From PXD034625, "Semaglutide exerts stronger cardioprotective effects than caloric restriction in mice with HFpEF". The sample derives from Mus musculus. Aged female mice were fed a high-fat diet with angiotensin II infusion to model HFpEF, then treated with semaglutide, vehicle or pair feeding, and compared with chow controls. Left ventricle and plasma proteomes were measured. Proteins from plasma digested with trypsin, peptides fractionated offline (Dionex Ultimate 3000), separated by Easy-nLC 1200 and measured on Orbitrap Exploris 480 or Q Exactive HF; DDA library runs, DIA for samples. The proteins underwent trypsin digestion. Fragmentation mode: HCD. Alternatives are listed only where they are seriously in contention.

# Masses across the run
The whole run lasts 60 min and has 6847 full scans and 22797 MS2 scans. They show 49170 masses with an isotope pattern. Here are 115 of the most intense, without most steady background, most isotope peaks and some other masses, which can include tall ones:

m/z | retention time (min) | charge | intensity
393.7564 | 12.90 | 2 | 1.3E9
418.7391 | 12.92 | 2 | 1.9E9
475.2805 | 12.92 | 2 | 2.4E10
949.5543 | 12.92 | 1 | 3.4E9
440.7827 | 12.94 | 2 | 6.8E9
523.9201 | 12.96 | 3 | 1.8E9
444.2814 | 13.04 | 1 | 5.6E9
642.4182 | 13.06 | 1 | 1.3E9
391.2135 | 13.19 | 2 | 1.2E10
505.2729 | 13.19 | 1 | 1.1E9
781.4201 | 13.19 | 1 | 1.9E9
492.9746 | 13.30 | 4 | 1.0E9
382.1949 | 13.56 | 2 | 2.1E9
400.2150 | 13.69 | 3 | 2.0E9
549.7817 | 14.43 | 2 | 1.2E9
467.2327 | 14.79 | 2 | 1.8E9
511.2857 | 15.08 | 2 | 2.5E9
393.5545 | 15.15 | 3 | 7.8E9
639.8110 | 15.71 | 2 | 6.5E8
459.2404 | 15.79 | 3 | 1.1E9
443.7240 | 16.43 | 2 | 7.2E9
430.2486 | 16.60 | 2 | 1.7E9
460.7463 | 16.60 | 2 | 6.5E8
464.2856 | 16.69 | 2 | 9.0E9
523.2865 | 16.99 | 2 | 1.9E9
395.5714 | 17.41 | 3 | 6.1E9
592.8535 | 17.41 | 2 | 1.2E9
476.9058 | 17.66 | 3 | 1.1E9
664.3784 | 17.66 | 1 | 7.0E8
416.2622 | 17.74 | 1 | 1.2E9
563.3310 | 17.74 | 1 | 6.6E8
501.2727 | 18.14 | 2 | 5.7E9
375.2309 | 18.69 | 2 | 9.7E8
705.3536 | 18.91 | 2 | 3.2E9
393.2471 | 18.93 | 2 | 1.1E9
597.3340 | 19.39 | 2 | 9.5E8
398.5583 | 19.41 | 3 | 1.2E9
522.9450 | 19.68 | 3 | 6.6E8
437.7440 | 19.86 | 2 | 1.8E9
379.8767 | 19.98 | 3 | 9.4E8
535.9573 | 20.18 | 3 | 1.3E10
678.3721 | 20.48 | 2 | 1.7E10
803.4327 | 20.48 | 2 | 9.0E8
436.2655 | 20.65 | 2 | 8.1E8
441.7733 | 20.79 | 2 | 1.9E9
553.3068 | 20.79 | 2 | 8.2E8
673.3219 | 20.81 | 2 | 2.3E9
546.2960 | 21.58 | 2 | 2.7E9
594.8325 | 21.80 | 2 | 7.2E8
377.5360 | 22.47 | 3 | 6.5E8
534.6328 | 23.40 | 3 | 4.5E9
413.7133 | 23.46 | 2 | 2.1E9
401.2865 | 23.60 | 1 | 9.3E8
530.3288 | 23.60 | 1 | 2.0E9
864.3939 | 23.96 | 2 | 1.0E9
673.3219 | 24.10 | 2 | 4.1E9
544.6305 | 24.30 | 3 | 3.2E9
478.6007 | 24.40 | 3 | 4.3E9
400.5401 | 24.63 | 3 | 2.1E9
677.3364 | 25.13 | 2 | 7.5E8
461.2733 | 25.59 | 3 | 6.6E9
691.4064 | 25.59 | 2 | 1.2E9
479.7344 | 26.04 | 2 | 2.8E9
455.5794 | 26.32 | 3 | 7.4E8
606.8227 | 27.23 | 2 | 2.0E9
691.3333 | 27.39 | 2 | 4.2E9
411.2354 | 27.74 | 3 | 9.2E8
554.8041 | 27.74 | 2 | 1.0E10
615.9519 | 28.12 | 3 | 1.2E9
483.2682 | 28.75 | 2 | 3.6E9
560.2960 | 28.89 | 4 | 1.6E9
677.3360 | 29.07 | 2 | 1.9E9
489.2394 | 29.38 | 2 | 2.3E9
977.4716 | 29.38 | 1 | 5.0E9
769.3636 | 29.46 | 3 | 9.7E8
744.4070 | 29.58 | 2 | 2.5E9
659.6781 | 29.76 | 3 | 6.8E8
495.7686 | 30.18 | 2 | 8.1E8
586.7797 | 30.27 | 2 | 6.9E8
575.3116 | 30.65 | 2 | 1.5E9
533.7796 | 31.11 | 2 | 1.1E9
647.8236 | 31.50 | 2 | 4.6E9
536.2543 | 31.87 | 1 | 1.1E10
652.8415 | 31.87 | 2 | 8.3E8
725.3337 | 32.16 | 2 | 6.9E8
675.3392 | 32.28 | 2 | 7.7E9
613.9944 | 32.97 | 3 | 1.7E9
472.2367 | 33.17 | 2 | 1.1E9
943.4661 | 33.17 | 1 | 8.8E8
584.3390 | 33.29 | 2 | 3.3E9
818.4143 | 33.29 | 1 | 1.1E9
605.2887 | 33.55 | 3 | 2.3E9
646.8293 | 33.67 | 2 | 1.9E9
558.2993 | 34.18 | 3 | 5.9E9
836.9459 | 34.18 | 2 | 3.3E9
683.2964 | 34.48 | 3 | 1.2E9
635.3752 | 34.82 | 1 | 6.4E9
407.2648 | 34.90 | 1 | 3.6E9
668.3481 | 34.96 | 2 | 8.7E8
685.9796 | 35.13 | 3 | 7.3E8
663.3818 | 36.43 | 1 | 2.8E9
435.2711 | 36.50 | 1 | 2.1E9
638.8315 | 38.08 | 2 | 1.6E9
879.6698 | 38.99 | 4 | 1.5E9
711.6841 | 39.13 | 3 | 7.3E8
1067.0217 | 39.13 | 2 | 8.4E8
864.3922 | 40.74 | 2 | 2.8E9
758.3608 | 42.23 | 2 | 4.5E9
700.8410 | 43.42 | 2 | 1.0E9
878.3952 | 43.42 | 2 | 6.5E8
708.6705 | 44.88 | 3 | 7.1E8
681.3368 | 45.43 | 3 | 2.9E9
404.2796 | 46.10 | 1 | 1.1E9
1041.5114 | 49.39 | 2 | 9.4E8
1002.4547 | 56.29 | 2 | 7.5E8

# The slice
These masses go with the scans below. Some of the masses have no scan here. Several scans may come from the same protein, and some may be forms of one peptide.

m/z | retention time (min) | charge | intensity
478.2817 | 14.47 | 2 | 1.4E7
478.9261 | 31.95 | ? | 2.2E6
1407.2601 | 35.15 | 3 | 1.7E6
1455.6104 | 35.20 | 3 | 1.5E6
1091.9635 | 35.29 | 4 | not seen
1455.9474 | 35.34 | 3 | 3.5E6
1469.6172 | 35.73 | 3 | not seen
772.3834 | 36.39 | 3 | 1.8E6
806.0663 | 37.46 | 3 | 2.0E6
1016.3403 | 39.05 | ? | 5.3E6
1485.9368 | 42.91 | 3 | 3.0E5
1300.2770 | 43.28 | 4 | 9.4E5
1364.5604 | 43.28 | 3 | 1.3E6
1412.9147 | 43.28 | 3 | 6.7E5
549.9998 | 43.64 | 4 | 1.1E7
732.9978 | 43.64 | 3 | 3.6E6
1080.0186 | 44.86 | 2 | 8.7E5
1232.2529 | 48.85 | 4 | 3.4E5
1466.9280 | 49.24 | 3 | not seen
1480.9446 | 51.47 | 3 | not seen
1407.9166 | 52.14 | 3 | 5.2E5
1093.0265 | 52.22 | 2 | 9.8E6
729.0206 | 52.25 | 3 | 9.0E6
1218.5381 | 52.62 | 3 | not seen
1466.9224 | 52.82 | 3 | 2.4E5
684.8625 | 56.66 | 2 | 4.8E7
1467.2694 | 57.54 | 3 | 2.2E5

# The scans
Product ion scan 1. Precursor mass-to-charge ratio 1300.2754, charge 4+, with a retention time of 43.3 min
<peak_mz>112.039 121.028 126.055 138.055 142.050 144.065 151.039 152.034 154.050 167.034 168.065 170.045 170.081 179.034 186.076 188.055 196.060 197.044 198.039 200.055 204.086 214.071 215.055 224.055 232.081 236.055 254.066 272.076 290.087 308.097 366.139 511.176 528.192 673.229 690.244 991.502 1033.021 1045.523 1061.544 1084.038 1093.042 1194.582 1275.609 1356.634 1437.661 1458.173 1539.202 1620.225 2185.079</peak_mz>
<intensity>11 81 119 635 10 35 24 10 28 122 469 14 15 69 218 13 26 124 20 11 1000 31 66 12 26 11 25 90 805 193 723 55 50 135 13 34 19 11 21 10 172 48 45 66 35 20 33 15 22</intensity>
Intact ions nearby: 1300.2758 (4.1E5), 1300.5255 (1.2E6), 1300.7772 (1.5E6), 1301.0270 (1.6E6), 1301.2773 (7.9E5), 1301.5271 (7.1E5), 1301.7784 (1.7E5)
Leading candidate: unknown

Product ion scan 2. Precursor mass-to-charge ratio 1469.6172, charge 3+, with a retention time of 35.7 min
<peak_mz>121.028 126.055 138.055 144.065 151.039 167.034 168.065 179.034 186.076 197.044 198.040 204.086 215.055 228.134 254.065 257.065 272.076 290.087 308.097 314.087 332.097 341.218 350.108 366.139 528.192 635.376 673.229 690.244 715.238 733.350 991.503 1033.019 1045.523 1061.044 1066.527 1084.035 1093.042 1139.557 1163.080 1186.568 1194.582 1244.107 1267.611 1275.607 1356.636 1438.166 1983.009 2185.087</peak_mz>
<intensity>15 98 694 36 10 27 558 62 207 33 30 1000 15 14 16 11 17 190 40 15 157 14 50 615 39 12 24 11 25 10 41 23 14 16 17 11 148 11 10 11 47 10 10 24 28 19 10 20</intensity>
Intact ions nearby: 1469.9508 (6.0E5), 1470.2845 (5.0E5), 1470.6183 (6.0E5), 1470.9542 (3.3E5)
Leading candidate: no peptide assigned

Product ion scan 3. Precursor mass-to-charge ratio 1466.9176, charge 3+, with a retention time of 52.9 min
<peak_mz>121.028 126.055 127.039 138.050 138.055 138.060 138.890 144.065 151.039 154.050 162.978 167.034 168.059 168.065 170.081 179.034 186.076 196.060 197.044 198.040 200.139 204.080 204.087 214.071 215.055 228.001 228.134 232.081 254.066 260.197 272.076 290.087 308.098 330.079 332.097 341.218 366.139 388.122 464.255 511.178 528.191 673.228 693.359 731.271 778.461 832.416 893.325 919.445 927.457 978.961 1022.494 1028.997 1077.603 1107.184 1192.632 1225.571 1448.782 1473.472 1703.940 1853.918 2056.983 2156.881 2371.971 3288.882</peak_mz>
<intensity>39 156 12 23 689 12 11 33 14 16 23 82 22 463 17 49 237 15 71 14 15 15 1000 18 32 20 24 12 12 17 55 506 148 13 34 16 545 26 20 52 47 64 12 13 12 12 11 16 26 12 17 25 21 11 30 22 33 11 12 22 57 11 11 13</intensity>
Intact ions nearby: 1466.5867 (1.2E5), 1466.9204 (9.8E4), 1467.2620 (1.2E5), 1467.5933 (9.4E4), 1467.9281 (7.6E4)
Leading candidate: NLINDYVSN(+2543.85)QTQGM(+15.99)IK via the M+1 peak
Probability: 90%
Competing matches: none found
From: Serine (or cysteine) peptidase inhibitor, clade A, member 3K (Serpina3k, A0A0R4J0I1)
Assigned peaks:
138.055,HexNAc fragment
144.065,HexNAc fragment
168.065,HexNAc-2H2O
186.076,HexNAc-H2O
200.139,a2
204.087,HexNAc
228.134,b2
260.197,y2
290.087,NeuGc-H2O
308.098,NeuGc
341.218,b3
366.139,HexHexNAc
464.255,y4
528.191,Hex2HexNAc
693.359,y6
832.416,b7
919.445,b8
927.457,Y0^2+
1022.494,y9
1028.997,Y1^2+
1853.918,Y0
2056.983,Y1

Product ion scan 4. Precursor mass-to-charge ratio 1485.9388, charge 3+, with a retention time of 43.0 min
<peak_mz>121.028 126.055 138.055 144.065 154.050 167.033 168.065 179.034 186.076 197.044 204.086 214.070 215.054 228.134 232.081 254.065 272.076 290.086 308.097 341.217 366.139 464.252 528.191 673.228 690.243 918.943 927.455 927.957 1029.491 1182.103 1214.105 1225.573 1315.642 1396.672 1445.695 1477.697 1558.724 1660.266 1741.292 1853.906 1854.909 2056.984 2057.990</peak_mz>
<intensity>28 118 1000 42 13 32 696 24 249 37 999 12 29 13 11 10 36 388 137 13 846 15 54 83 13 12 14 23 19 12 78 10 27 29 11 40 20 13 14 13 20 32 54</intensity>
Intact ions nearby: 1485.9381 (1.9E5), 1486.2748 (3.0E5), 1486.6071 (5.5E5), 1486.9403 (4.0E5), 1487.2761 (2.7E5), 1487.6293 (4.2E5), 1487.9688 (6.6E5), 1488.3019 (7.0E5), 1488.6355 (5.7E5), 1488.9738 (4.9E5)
Leading candidate: NLINDYVSN(+2601.89)QTQGM(+15.99)IK
Probability: 90%
Competing matches: none found
From: Serine (or cysteine) peptidase inhibitor, clade A, member 3K (Serpina3k, A0A0R4J0I1)
Assigned peaks:
138.055,HexNAc fragment
144.065,HexNAc fragment
168.065,HexNAc-2H2O
186.076,HexNAc-H2O
204.086,HexNAc
228.134,b2
290.086,NeuGc-H2O
308.097,NeuGc
341.217,b3
366.139,HexHexNAc
464.252,y4
528.191,Hex2HexNAc
927.455,Y0^2+
927.957,Y0^2+ isotope
1853.906,Y0
1854.909,Y0 isotope
2056.984,Y1
2057.990,Y1 isotope

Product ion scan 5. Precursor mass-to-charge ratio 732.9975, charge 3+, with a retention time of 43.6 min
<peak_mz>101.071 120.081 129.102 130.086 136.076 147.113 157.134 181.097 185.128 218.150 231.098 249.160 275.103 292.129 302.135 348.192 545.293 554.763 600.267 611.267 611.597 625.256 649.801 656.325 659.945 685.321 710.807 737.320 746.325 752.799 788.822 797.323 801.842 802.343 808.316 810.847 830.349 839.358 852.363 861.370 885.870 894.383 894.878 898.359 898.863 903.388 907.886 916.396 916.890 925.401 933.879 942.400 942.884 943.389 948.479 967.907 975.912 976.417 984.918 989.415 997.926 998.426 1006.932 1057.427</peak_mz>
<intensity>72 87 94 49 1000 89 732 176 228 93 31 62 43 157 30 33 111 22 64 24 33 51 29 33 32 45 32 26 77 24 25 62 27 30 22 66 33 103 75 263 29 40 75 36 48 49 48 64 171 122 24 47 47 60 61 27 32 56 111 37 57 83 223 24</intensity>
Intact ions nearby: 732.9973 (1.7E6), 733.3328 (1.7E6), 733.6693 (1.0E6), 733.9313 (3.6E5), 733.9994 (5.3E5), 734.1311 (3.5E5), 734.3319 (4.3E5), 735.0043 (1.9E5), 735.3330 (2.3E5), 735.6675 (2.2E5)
Leading candidate: ALYQTEAFTADFQQPTEAK and a calcium ion in place of two protons (+37.947 Da), position not fixed by the fragments
Probability: 90%
Competing matches: none found
From: Serine (or cysteine) peptidase inhibitor, clade A, member 3K (Serpina3k, A0A0R4J0I1)
Assigned peaks:
101.071,imm. Q
120.081,imm. F
129.102,y1-H2O
130.086,y1-NH3
136.076,imm. Y
147.113,y1
157.134,a2
185.128,b2
218.150,y2
231.098,int. TE
292.129,int. YQ
302.135,int. TEA
348.192,b3
545.293,y5
656.325,y6-NH3
710.807,y12^2+
737.320,y13-H2O^2+
746.325,y13^2+
801.842,y14-H2O^2+
802.343,y14-H2O^2+ isotope
810.847,y14^2+
852.363,y15-H2O^2+
861.370,y15^2+
916.396,y16-H2O^2+
916.890,y16-NH3^2+
925.401,y16^2+
948.479,y8
997.926,y17-H2O^2+
998.426,y17-NH3^2+
1006.932,y17^2+

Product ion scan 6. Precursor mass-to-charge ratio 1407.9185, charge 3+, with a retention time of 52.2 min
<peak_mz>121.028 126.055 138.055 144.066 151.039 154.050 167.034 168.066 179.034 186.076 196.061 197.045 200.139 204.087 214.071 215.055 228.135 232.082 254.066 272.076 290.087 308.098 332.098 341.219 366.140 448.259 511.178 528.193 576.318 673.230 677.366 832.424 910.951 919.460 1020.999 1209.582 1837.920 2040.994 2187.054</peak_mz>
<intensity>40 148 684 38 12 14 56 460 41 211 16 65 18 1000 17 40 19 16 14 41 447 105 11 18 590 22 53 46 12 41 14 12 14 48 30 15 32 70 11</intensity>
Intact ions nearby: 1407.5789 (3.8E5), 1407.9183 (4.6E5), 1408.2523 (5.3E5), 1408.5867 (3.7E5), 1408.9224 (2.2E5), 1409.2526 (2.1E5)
Leading candidate: NLINDYVSN(+2382.82)QTQGMIK via the M+1 peak
Probability: 90%
Competing matches: none found
From: Serine (or cysteine) peptidase inhibitor, clade A, member 3K (Serpina3k, A0A0R4J0I1)
Assigned peaks:
138.055,HexNAc fragment
144.066,HexNAc fragment
168.066,HexNAc-2H2O
186.076,HexNAc-H2O
200.139,a2
204.087,HexNAc
228.135,b2
290.087,NeuGc-H2O
308.098,NeuGc
341.219,b3
366.140,HexHexNAc
448.259,y4
528.193,Hex2HexNAc
576.318,y5
677.366,y6
832.424,b7
919.460,b8
1020.999,Y1^2+
1837.920,Y0
2040.994,Y1
2187.054,Y1+Fuc

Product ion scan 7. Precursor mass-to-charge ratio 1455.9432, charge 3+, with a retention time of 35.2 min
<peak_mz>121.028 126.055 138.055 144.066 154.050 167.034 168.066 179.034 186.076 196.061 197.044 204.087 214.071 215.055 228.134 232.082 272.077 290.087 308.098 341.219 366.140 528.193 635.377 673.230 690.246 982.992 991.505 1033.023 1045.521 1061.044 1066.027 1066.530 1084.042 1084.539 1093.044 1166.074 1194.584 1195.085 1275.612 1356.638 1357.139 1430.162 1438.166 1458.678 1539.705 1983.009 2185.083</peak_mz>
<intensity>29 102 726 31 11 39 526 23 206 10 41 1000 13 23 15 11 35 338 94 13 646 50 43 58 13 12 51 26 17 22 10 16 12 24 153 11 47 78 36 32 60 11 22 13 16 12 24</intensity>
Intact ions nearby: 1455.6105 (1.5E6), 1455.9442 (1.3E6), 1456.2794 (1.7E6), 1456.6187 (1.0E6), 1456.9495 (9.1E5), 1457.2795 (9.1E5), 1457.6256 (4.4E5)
Leading candidate: no reliable match

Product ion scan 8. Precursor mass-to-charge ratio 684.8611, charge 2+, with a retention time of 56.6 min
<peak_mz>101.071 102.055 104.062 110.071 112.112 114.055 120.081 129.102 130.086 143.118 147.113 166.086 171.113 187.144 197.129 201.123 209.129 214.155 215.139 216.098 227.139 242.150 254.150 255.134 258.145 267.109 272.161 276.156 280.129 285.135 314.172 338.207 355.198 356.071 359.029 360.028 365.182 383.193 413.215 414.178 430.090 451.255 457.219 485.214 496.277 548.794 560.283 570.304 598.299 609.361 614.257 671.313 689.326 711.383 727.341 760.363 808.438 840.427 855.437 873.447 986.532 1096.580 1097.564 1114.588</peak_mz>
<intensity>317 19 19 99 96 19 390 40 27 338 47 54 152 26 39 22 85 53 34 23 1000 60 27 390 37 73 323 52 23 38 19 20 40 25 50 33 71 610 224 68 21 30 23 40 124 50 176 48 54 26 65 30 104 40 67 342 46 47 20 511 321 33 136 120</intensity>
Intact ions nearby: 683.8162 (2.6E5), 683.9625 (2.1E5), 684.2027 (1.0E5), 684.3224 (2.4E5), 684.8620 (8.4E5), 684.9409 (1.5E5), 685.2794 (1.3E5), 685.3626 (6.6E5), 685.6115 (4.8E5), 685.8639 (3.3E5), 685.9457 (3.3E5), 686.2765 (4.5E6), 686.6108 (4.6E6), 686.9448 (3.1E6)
Leading candidate: (+26.02)-DLQILAEFHEK
Probability: 80%
Competing matches: something unlisted (20%)
From: Serine (or cysteine) peptidase inhibitor, clade A, member 3K (Serpina3k, A0A0R4J0I1) (or a close relative), if the peptide is right
Assigned peaks:
101.071,imm. Q
102.055,imm. E
110.071,imm. H
114.055,a1
120.081,imm. F
129.102,y1-H2O
130.086,y1-NH3
147.113,y1
214.155,int. LQ-CO
227.139,a2
242.150,int. LQ
255.134,b2
258.145,y2-H2O
267.109,int. HE
276.156,y2
285.135,int. FH
314.172,int. LAE
355.198,a3
365.182,b3-H2O
383.193,b3
413.215,y3
414.178,int. EFH
485.214,int. AEFH
496.277,b4
548.794,y9-H2O^2+
560.283,y4
609.361,b5
671.313,y5-H2O
689.326,y5
760.363,y6
855.437,y7-H2O
873.447,y7
986.532,y8
1096.580,y9-H2O
1097.564,y9-NH3
1114.588,y9

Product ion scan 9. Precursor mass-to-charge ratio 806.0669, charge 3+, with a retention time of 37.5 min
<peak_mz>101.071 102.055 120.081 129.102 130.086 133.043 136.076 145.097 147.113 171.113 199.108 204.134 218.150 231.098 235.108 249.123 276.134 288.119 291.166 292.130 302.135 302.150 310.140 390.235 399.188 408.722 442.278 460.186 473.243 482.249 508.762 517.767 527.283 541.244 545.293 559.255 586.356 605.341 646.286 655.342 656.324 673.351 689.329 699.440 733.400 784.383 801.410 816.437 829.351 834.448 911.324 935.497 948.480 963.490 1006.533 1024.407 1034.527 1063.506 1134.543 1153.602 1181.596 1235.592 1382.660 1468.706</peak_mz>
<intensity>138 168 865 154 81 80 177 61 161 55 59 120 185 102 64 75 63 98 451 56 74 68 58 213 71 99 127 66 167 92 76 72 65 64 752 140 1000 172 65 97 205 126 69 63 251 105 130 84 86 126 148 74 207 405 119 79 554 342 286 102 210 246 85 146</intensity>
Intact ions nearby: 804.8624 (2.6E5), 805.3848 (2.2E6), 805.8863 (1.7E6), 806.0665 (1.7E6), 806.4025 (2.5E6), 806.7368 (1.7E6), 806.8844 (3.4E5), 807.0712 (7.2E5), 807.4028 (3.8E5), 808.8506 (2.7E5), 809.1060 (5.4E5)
Compared with scan 5, the neutral mass is about 219.21 Da heavier. The peaks in common include that scan's y1, y2, y5 and y8.
Leading candidate: TRALYQTEAFTADFQQPTEAK
Probability: 99%
Competing matches: none found
From: Serine (or cysteine) peptidase inhibitor, clade A, member 3K (Serpina3k, A0A0R4J0I1)
Assigned peaks:
101.071,imm. Q
102.055,imm. E
120.081,imm. F
129.102,y1-H2O
130.086,y1-NH3
136.076,imm. Y
147.113,y1
171.113,int. PT-CO
199.108,int. PT
218.150,y2
231.098,int. TE
249.123,int. FT
276.134,int. FQ
288.119,int. TAD
292.130,int. YQ
302.135,int. TEA
399.188,int. PTEA
408.722,b7-H2O^2+
442.278,b4
473.243,b8-H2O^2+
482.249,b8^2+
508.762,b9-H2O^2+
517.767,b9^2+
527.283,y5-H2O
545.293,y5
605.341,b5
655.342,y6-H2O
656.324,y6-NH3
673.351,y6
733.400,b6
784.383,y7-NH3
801.410,y7
816.437,b7-H2O
834.448,b7
935.497,a8
948.480,y8
963.490,b8
1006.533,a9
1034.527,b9
1063.506,y9
1134.543,y10
1153.602,a10
1181.596,b10
1235.592,y11
1382.660,y12
1468.706,b13

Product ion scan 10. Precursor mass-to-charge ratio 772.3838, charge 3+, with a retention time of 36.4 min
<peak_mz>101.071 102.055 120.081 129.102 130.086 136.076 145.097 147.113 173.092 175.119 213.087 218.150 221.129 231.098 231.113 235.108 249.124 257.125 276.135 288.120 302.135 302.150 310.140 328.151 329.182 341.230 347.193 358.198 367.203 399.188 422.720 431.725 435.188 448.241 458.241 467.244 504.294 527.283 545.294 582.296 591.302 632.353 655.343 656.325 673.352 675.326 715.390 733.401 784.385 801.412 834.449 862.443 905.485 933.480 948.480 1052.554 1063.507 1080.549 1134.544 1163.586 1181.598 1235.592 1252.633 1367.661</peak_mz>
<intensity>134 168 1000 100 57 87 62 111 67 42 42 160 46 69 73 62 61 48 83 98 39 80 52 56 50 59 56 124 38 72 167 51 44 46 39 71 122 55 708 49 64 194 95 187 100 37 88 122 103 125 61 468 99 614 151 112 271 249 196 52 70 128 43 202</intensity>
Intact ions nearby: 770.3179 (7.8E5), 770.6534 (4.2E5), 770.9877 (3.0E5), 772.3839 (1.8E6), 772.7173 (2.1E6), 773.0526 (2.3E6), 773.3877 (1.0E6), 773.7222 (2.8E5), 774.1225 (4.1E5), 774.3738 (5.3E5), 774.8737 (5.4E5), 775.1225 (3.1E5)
Against scan 9, the neutral mass is about 101.05 Da lighter. Shared peaks include scan 9's y2, y5, y6, y7, y8, y9, y10 and y11. Moved by the same mass: scan 9's b4 to 341.230 (b3 here), b5 to 504.294 (b4 here), b6 to 632.353 (b5 here), b7 to 733.401 (b6 here), b8 to 862.443 (b7 here).
Leading candidate: RALYQTEAFTADFQQPTEAK
Probability: 99%
Competing matches: none found
From: Serine (or cysteine) peptidase inhibitor, clade A, member 3K (Serpina3k, A0A0R4J0I1)
Assigned peaks:
101.071,imm. Q
102.055,imm. E
120.081,imm. F
129.102,y1-H2O
130.086,y1-NH3
136.076,imm. Y
145.097,int. TA-CO
147.113,y1
173.092,int. TA
213.087,int. TE-H2O
218.150,y2
221.129,int. FT-CO
231.098,int. TE
231.113,int. FT-H2O
249.124,int. FT
257.125,int. QQ
276.135,int. FQ
288.120,int. TAD
302.135,int. TEA
310.140,int. PTE-H2O
328.151,int. PTE
329.182,y3-H2O
341.230,b3
347.193,y3
358.198,b6-H2O^2+
367.203,b6^2+
399.188,int. PTEA
422.720,b7-H2O^2+
431.725,b7^2+
435.188,int. FTAD
448.241,y4
458.241,b8-H2O^2+
467.244,b8^2+
504.294,b4
527.283,y5-H2O
545.294,y5
582.296,b10-H2O^2+
591.302,b10^2+
632.353,b5
655.343,y6-H2O
656.325,y6-NH3
673.352,y6
675.326,b12-H2O^2+
715.390,b6-H2O
733.401,b6
784.385,y7-NH3
801.412,y7
834.449,a7
862.443,b7
905.485,a8
933.480,b8
948.480,y8
1052.554,a9
1063.507,y9
1080.549,b9
1134.544,y10
1163.586,b10-H2O
1181.598,b10
1235.592,y11
1252.633,b11
1367.661,b12

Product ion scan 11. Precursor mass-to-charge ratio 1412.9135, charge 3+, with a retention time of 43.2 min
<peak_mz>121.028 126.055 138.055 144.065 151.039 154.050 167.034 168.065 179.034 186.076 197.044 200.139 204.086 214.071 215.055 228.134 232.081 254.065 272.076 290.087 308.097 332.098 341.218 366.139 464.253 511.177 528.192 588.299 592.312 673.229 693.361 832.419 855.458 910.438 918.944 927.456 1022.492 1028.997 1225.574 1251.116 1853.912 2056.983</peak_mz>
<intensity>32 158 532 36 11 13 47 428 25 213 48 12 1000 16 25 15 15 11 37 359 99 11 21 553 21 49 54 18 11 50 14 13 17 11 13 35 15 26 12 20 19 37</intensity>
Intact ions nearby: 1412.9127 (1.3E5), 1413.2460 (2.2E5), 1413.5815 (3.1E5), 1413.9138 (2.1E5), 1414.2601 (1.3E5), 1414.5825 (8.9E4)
Leading candidate: NLINDYVSNQTQGM(+15.99)IK, glycosylated (about 2383 Da of glycan, composition uncertain)
Probability: 90%
Competing matches: none found
From: Serine (or cysteine) peptidase inhibitor, clade A, member 3K (Serpina3k, A0A0R4J0I1)
Assigned peaks:
138.055,HexNAc fragment
144.065,HexNAc fragment
168.065,HexNAc-2H2O
186.076,HexNAc-H2O
200.139,a2
204.086,HexNAc
228.134,b2
290.087,NeuGc-H2O
308.097,NeuGc
341.218,b3
366.139,HexHexNAc
464.253,y4
528.192,Hex2HexNAc
592.312,y5
693.361,y6
832.419,b7
927.456,Y0^2+
1022.492,y9
1028.997,Y1^2+
1853.912,Y0
2056.983,Y1

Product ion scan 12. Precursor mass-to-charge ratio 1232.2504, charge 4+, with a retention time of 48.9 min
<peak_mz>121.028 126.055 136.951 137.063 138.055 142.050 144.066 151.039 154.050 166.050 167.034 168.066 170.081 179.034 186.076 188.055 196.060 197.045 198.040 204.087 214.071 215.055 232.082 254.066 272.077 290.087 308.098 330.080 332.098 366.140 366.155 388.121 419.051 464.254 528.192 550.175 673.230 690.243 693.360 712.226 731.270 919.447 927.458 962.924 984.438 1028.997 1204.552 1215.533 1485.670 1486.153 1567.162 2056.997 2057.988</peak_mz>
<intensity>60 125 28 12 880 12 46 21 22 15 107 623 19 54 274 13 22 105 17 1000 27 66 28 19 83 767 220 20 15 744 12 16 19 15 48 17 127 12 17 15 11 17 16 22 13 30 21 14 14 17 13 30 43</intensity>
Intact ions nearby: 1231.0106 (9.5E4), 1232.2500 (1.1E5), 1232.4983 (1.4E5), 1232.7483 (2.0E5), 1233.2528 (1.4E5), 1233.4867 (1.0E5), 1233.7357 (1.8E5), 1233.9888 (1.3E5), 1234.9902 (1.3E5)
Leading candidate: NLINDYVSN(+3071.04)QTQGM(+15.99)IK via the M+1 peak
Probability: 90%
Competing matches: none found
From: Serine (or cysteine) peptidase inhibitor, clade A, member 3K (Serpina3k, A0A0R4J0I1)
Assigned peaks:
138.055,HexNAc fragment
144.066,HexNAc fragment
168.066,HexNAc-2H2O
186.076,HexNAc-H2O
204.087,HexNAc
290.087,NeuGc-H2O
308.098,NeuGc
366.140,HexHexNAc
464.254,y4
528.192,Hex2HexNAc
693.360,y6
919.447,b8
927.458,Y0^2+
1028.997,Y1^2+
2056.997,Y1
2057.988,Y1 isotope

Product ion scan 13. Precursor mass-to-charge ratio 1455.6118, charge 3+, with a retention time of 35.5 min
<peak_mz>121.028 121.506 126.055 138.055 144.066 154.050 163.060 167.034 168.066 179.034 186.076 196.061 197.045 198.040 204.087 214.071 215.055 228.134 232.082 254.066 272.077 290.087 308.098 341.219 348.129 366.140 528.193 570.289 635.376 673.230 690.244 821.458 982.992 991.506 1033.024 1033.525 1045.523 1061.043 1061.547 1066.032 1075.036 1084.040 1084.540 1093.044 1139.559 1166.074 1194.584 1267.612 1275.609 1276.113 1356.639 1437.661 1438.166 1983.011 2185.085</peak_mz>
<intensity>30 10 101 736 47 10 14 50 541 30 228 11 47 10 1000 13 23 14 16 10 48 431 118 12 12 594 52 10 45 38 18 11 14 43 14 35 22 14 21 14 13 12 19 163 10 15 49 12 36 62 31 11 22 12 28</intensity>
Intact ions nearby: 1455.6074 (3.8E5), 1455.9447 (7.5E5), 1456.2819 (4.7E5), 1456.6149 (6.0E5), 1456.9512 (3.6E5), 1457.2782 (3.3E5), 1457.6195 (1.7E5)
Leading candidate: NLINDYVSN(+2382.82)QTQGM(+15.99)IKK
Probability: 90%
Competing matches: none found
From: Serine (or cysteine) peptidase inhibitor, clade A, member 3K (Serpina3k, A0A0R4J0I1)
Assigned peaks:
138.055,HexNAc fragment
144.066,HexNAc fragment
168.066,HexNAc-2H2O
186.076,HexNAc-H2O
204.087,HexNAc
228.134,b2
290.087,NeuGc-H2O
308.098,NeuGc
341.219,b3
366.140,HexHexNAc
528.193,Hex2HexNAc
570.289,b5
821.458,y7
991.506,Y0^2+
1093.044,Y1^2+
1166.074,Y1+Fuc^2+
1194.584,Y2^2+
1267.612,Y2+Fuc^2+
1275.609,Y3^2+
1276.113,Y3^2+ isotope
1356.639,Y4^2+
1437.661,Y5^2+
1438.166,Y5^2+ isotope
2185.085,Y1

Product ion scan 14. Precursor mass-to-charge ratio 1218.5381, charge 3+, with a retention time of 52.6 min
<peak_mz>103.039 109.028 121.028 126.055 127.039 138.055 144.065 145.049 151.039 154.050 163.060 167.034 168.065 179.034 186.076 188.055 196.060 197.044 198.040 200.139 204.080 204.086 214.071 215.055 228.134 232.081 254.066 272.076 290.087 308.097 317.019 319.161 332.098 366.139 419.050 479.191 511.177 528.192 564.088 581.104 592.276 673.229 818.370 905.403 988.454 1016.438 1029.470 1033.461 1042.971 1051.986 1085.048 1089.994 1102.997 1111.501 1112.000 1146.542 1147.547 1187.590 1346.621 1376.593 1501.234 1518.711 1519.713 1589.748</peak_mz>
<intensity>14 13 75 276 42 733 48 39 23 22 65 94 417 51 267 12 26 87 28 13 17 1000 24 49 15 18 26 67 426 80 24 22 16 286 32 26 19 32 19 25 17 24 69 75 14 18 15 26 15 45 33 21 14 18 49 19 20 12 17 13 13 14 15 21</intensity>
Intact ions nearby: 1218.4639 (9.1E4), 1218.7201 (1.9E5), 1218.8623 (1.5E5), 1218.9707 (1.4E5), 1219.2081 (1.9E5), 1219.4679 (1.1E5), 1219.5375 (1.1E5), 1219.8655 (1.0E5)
Leading candidate: unknown

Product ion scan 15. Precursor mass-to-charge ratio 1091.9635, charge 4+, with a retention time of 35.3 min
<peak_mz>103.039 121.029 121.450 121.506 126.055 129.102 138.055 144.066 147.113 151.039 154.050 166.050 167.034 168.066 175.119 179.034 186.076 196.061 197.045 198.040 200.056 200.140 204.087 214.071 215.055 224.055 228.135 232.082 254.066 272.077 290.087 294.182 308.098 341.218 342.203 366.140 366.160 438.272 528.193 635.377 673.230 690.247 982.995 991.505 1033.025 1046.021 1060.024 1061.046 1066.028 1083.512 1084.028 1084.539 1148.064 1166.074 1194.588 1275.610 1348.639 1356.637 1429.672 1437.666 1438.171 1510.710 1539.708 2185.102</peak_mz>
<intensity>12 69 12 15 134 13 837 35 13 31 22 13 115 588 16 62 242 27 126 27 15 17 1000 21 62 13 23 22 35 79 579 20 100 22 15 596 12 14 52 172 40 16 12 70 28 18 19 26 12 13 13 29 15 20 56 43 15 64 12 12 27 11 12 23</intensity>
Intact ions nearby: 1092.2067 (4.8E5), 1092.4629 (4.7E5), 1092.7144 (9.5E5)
Leading candidate: unassigned

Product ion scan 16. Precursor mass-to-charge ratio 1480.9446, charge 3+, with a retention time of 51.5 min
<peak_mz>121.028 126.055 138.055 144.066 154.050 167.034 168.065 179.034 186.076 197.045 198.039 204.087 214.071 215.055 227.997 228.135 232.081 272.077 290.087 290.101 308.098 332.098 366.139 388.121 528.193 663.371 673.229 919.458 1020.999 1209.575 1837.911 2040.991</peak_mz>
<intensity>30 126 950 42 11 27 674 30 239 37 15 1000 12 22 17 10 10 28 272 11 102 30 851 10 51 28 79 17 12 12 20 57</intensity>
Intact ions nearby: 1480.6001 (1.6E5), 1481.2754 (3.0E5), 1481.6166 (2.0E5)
Leading candidate: not identified

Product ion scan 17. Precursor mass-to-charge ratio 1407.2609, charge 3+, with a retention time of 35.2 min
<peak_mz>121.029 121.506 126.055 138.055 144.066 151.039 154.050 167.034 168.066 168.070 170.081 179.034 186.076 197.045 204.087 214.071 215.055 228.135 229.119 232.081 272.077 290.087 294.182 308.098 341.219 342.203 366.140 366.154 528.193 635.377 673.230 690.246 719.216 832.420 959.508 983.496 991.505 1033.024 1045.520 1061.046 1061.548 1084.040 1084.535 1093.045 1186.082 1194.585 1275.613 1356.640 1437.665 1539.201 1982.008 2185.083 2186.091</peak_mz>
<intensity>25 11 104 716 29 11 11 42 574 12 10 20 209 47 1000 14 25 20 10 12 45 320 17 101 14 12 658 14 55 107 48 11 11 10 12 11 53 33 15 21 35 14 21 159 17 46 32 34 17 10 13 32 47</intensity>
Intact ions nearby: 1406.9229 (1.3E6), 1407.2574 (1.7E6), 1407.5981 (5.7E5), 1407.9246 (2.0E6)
Leading candidate: no confident match

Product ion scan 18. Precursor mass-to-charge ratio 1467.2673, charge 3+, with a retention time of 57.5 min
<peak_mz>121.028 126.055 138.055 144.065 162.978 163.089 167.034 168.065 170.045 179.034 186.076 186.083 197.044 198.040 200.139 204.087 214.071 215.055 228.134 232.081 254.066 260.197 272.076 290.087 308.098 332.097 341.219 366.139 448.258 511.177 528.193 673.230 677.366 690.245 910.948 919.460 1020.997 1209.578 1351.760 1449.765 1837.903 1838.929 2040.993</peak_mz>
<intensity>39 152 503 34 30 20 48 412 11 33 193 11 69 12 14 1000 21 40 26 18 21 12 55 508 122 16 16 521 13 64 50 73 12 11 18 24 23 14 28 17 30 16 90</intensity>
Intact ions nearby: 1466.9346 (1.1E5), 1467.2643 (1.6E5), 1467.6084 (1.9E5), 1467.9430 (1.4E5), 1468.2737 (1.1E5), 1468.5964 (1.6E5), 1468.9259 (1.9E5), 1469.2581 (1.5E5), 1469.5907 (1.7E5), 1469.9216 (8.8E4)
Leading candidate: NLINDYVSN(+2560.87)QTQGMIK via the M+1 peak
Probability: 90%
Competing matches: none found
From: Serine (or cysteine) peptidase inhibitor, clade A, member 3K (Serpina3k, A0A0R4J0I1)
Assigned peaks:
138.055,HexNAc fragment
144.065,HexNAc fragment
168.065,HexNAc-2H2O
186.076,HexNAc-H2O
200.139,a2
204.087,HexNAc
228.134,b2
260.197,y2
290.087,NeuGc-H2O
308.098,NeuGc
341.219,b3
366.139,HexHexNAc
448.258,y4
528.193,Hex2HexNAc
677.366,y6
919.460,b8
1020.997,Y1^2+
1837.903,Y0
2040.993,Y1

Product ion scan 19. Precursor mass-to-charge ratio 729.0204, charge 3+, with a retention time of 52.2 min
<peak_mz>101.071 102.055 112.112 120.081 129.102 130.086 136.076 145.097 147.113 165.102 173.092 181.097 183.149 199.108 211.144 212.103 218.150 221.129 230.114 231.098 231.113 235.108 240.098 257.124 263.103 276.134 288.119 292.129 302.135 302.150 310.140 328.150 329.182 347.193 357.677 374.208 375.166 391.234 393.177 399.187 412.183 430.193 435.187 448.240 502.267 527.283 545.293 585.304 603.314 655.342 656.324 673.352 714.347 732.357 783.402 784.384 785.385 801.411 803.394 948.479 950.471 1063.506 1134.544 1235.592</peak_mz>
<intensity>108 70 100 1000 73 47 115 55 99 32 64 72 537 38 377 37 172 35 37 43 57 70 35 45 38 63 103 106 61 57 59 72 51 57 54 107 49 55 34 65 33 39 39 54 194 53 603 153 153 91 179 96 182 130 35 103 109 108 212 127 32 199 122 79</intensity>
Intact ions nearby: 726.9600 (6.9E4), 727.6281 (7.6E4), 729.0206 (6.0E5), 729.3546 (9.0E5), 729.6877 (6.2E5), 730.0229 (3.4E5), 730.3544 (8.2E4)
Relative to scan 5, the neutral mass is about 11.93 Da lighter. Shared peaks include scan 5's y1, y2, y5 and y8.
Leading candidate: (+26.02)-ALYQTEAFTADFQQPTEAK
Probability: 85%
Competing matches: something unlisted (15%)
From: Serine (or cysteine) peptidase inhibitor, clade A, member 3K (Serpina3k, A0A0R4J0I1)
Assigned peaks:
101.071,imm. Q
102.055,imm. E
120.081,imm. F
129.102,y1-H2O
130.086,y1-NH3
136.076,imm. Y
145.097,int. TA-CO
147.113,y1
173.092,int. TA
181.097,int. PT-H2O
183.149,a2
199.108,int. PT
211.144,b2
212.103,int. QT-H2O
218.150,y2
230.114,int. QT
231.098,int. TE
235.108,int. DF-CO
257.124,int. QQ
263.103,int. DF
276.134,int. FQ
288.119,int. TAD
292.129,int. YQ
302.135,int. TEA
310.140,int. PTE-H2O
328.150,int. PTE
329.182,y3-H2O
347.193,y3
374.208,b3
375.166,int. YQT-H2O
393.177,int. YQT
399.187,int. PTEA
430.193,int. QTEA
435.187,int. FTAD
448.240,y4
502.267,b4
527.283,y5-H2O
545.293,y5
585.304,b5-H2O
603.314,b5
655.342,y6-H2O
656.324,y6-NH3
673.352,y6
714.347,b6-H2O
732.357,b6
783.402,y7-H2O
784.384,y7-NH3
785.385,b7-H2O
801.411,y7
803.394,b7
948.479,y8
950.471,b8
1063.506,y9
1134.544,y10
1235.592,y11

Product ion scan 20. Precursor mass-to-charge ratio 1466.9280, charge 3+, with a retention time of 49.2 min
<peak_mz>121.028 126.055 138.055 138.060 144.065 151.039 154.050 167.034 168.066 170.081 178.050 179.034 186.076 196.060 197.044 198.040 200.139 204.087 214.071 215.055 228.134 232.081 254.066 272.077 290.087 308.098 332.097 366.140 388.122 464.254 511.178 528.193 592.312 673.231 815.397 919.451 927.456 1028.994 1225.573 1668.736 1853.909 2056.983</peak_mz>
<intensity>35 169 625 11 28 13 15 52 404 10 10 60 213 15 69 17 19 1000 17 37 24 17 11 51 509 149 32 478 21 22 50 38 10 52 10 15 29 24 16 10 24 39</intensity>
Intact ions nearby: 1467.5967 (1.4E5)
Leading candidate: NLINDYVSN(+2543.85)QTQGM(+15.99)IK via the M+1 peak
Probability: 90%
Competing matches: none found
From: Serine (or cysteine) peptidase inhibitor, clade A, member 3K (Serpina3k, A0A0R4J0I1)
Assigned peaks:
138.055,HexNAc fragment
144.065,HexNAc fragment
168.066,HexNAc-2H2O
186.076,HexNAc-H2O
200.139,a2
204.087,HexNAc
228.134,b2
290.087,NeuGc-H2O
308.098,NeuGc
366.140,HexHexNAc
464.254,y4
528.193,Hex2HexNAc
592.312,y5
815.397,b7-NH3
919.451,b8
927.456,Y0^2+
1028.994,Y1^2+
1853.909,Y0
2056.983,Y1

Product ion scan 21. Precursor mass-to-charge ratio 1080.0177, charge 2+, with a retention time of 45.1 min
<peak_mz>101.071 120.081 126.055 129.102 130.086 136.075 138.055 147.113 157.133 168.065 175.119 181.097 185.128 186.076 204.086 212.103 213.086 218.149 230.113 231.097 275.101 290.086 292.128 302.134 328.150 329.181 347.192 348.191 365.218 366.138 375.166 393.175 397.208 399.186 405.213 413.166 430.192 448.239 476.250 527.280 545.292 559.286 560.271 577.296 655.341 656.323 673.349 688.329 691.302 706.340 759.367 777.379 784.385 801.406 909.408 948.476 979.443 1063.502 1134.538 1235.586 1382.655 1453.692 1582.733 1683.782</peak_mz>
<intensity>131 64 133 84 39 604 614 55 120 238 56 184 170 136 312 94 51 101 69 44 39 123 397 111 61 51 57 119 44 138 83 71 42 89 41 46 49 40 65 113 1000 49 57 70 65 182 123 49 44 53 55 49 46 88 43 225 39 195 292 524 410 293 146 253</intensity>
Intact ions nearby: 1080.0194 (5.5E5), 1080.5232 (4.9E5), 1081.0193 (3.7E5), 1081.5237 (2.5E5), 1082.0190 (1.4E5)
Relative to scan 19, the neutral mass is about 26.02 Da lighter. Shared peaks include scan 19's y4, y5, y6, y7, y8, y9, y10 and y11. Moved by the same mass: that scan's b2 to 185.128, b3 to 348.191, b4 to 476.250, b5 to 577.296, b6 to 706.340.
Leading candidate: ALYQTEAFTADFQQPTEAK
Probability: 99%
Competing matches: none found
From: Serine (or cysteine) peptidase inhibitor, clade A, member 3K (Serpina3k, A0A0R4J0I1)
Assigned peaks:
101.071,imm. Q
120.081,imm. F
129.102,y1-H2O
130.086,y1-NH3
136.075,imm. Y
147.113,y1
157.133,a2
185.128,b2
212.103,int. QT-H2O
213.086,int. TE-H2O
218.149,y2
230.113,int. QT
231.097,int. TE
292.128,int. YQ
302.134,int. TEA
328.150,int. PTE
329.181,y3-H2O
347.192,y3
348.191,b3
375.166,int. YQT-H2O
393.175,int. YQT
399.186,int. PTEA
405.213,int. LYQ
430.192,int. QTEA
448.239,y4
476.250,b4
527.280,y5-H2O
545.292,y5
559.286,b5-H2O
560.271,b5-NH3
577.296,b5
655.341,y6-H2O
656.323,y6-NH3
673.349,y6
688.329,b6-H2O
706.340,b6
759.367,b7-H2O
777.379,b7
784.385,y7-NH3
801.406,y7
948.476,y8
979.443,y17-NH3^2+
1063.502,y9
1134.538,y10
1235.586,y11
1382.655,y12
1453.692,y13
1582.733,y14
1683.782,y15

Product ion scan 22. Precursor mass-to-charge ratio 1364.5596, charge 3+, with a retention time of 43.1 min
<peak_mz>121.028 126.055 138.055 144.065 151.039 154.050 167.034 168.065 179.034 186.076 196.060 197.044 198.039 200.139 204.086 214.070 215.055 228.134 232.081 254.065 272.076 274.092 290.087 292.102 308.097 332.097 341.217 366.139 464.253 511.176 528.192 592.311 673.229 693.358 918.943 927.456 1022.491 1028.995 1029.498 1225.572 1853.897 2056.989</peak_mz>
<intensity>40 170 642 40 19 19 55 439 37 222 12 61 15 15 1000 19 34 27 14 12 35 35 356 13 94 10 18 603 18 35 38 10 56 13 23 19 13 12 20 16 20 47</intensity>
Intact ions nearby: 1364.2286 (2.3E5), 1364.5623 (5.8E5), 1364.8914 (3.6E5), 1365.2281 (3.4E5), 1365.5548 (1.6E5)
Leading candidate: NLINDYVSNQTQGM(+15.99)IK carrying about 2238 Da of N-glycan of unsettled composition
Probability: 90%
Competing matches: none found
From: Serine (or cysteine) peptidase inhibitor, clade A, member 3K (Serpina3k, A0A0R4J0I1)
Assigned peaks:
138.055,HexNAc fragment
144.065,HexNAc fragment
168.065,HexNAc-2H2O
186.076,HexNAc-H2O
200.139,a2
204.086,HexNAc
228.134,b2
274.092,NeuAc-H2O
292.102,NeuAc
341.217,b3
366.139,HexHexNAc
464.253,y4
528.192,Hex2HexNAc
592.311,y5
693.358,y6
927.456,Y0^2+
1022.491,y9
1028.995,Y1^2+
1029.498,Y1^2+ isotope
1853.897,Y0
2056.989,Y1

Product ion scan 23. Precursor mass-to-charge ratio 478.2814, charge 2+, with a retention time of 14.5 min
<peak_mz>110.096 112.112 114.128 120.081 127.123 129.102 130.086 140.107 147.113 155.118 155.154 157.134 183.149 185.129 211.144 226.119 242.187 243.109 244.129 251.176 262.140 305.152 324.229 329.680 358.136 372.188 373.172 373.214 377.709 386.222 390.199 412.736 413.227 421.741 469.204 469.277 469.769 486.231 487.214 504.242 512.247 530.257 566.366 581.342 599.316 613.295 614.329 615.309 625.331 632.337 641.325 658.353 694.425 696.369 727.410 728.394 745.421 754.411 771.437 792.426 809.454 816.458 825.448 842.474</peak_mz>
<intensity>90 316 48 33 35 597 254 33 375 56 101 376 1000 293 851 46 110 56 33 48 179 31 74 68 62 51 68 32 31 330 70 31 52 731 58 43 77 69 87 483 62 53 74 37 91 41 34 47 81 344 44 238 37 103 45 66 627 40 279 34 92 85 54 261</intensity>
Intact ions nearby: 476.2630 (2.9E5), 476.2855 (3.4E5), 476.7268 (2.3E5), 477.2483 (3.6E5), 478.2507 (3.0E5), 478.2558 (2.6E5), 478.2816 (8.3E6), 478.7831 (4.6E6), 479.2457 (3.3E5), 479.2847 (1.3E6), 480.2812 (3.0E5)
Leading candidate: (+26.02)-LALKNQDK
Probability: 50%
Competing matches: something unlisted (50%)
From: Serine (or cysteine) peptidase inhibitor, clade A, member 3K (Serpina3k, A0A0R4J0I1), if the peptide is right
Assigned peaks:
112.112,a1
129.102,y1-H2O
130.086,y1-NH3
140.107,b1
147.113,y1
157.134,int. AL-CO
183.149,a2
185.129,int. AL
211.144,b2
242.187,int. LK
243.109,int. NQ
244.129,y2-H2O
262.140,y2
324.229,b3
358.136,int. NQD
372.188,y3-H2O
373.172,y3-NH3
373.214,y6^2+
390.199,y3
469.277,precursor-H2O^2+
469.769,precursor-NH3^2+
486.231,y4-H2O
487.214,y4-NH3
504.242,y4
566.366,b5
614.329,y5-H2O
615.309,y5-NH3
632.337,y5
694.425,b6
727.410,y6-H2O
728.394,y6-NH3
745.421,y6
792.426,b7-NH3
809.454,b7
816.458,y7

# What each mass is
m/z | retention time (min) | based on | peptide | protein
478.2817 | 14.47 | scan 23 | (+26.02)-LALKNQDK (uncertain) | Serpina3k, if the peptide is right
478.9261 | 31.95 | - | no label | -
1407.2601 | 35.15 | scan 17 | no label | -
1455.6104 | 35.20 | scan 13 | NLINDYVSN(+2382.82)QTQGM(+15.99)IKK | Serpina3k
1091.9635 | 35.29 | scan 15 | no label | -
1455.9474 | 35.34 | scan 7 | no label | -
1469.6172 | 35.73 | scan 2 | no label | -
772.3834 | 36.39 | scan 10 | RALYQTEAFTADFQQPTEAK | Serpina3k
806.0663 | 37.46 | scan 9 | TRALYQTEAFTADFQQPTEAK | Serpina3k
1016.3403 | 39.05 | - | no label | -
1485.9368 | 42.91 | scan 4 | NLINDYVSN(+2601.89)QTQGM(+15.99)IK | Serpina3k
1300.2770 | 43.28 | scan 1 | no label | -
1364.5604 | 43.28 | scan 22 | NLINDYVSNQTQGM(+15.99)IK with an N-glycan of about 2238 Da, composition not settled | Serpina3k
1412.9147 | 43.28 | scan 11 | NLINDYVSNQTQGM(+15.99)IK carrying about 2383 Da of N-glycan of unsettled composition | Serpina3k
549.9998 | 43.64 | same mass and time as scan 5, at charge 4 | ALYQTEAFTADFQQPTEAK with a calcium ion in place of two protons (+37.947 Da); the site is not settled | Serpina3k
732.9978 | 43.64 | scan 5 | ALYQTEAFTADFQQPTEAK with a calcium ion in place of two protons (+37.947 Da); the site is not settled | Serpina3k
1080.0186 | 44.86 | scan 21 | ALYQTEAFTADFQQPTEAK | Serpina3k
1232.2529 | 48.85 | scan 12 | NLINDYVSN(+3071.04)QTQGM(+15.99)IK via the M+1 peak | Serpina3k
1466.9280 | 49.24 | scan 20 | NLINDYVSN(+2543.85)QTQGM(+15.99)IK via the M+1 peak | Serpina3k
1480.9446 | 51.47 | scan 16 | no label | -
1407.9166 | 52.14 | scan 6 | NLINDYVSN(+2382.82)QTQGMIK via the M+1 peak | Serpina3k
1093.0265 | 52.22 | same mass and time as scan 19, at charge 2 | (+26.02)-ALYQTEAFTADFQQPTEAK | Serpina3k
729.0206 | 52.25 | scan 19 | (+26.02)-ALYQTEAFTADFQQPTEAK | Serpina3k
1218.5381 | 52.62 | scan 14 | no label | -
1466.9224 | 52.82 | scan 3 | NLINDYVSN(+2543.85)QTQGM(+15.99)IK via the M+1 peak | Serpina3k
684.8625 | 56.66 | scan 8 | (+26.02)-DLQILAEFHEK (uncertain) | Serpina3k (or a close relative), if the peptide is right
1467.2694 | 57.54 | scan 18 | NLINDYVSN(+2560.87)QTQGMIK via the M+1 peak | Serpina3k

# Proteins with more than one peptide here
- Scans 3, 4, 5, 6, 9, 10, 11, 12, 13, 18, 19, 20, 21 and 22: 5 peptides of Serine (or cysteine) peptidase inhibitor, clade A, member 3K (Serpina3k, A0A0R4J0I1). These scans cover residues 156-193 of its 418 residues. Scans 8 and 23 may belong here too.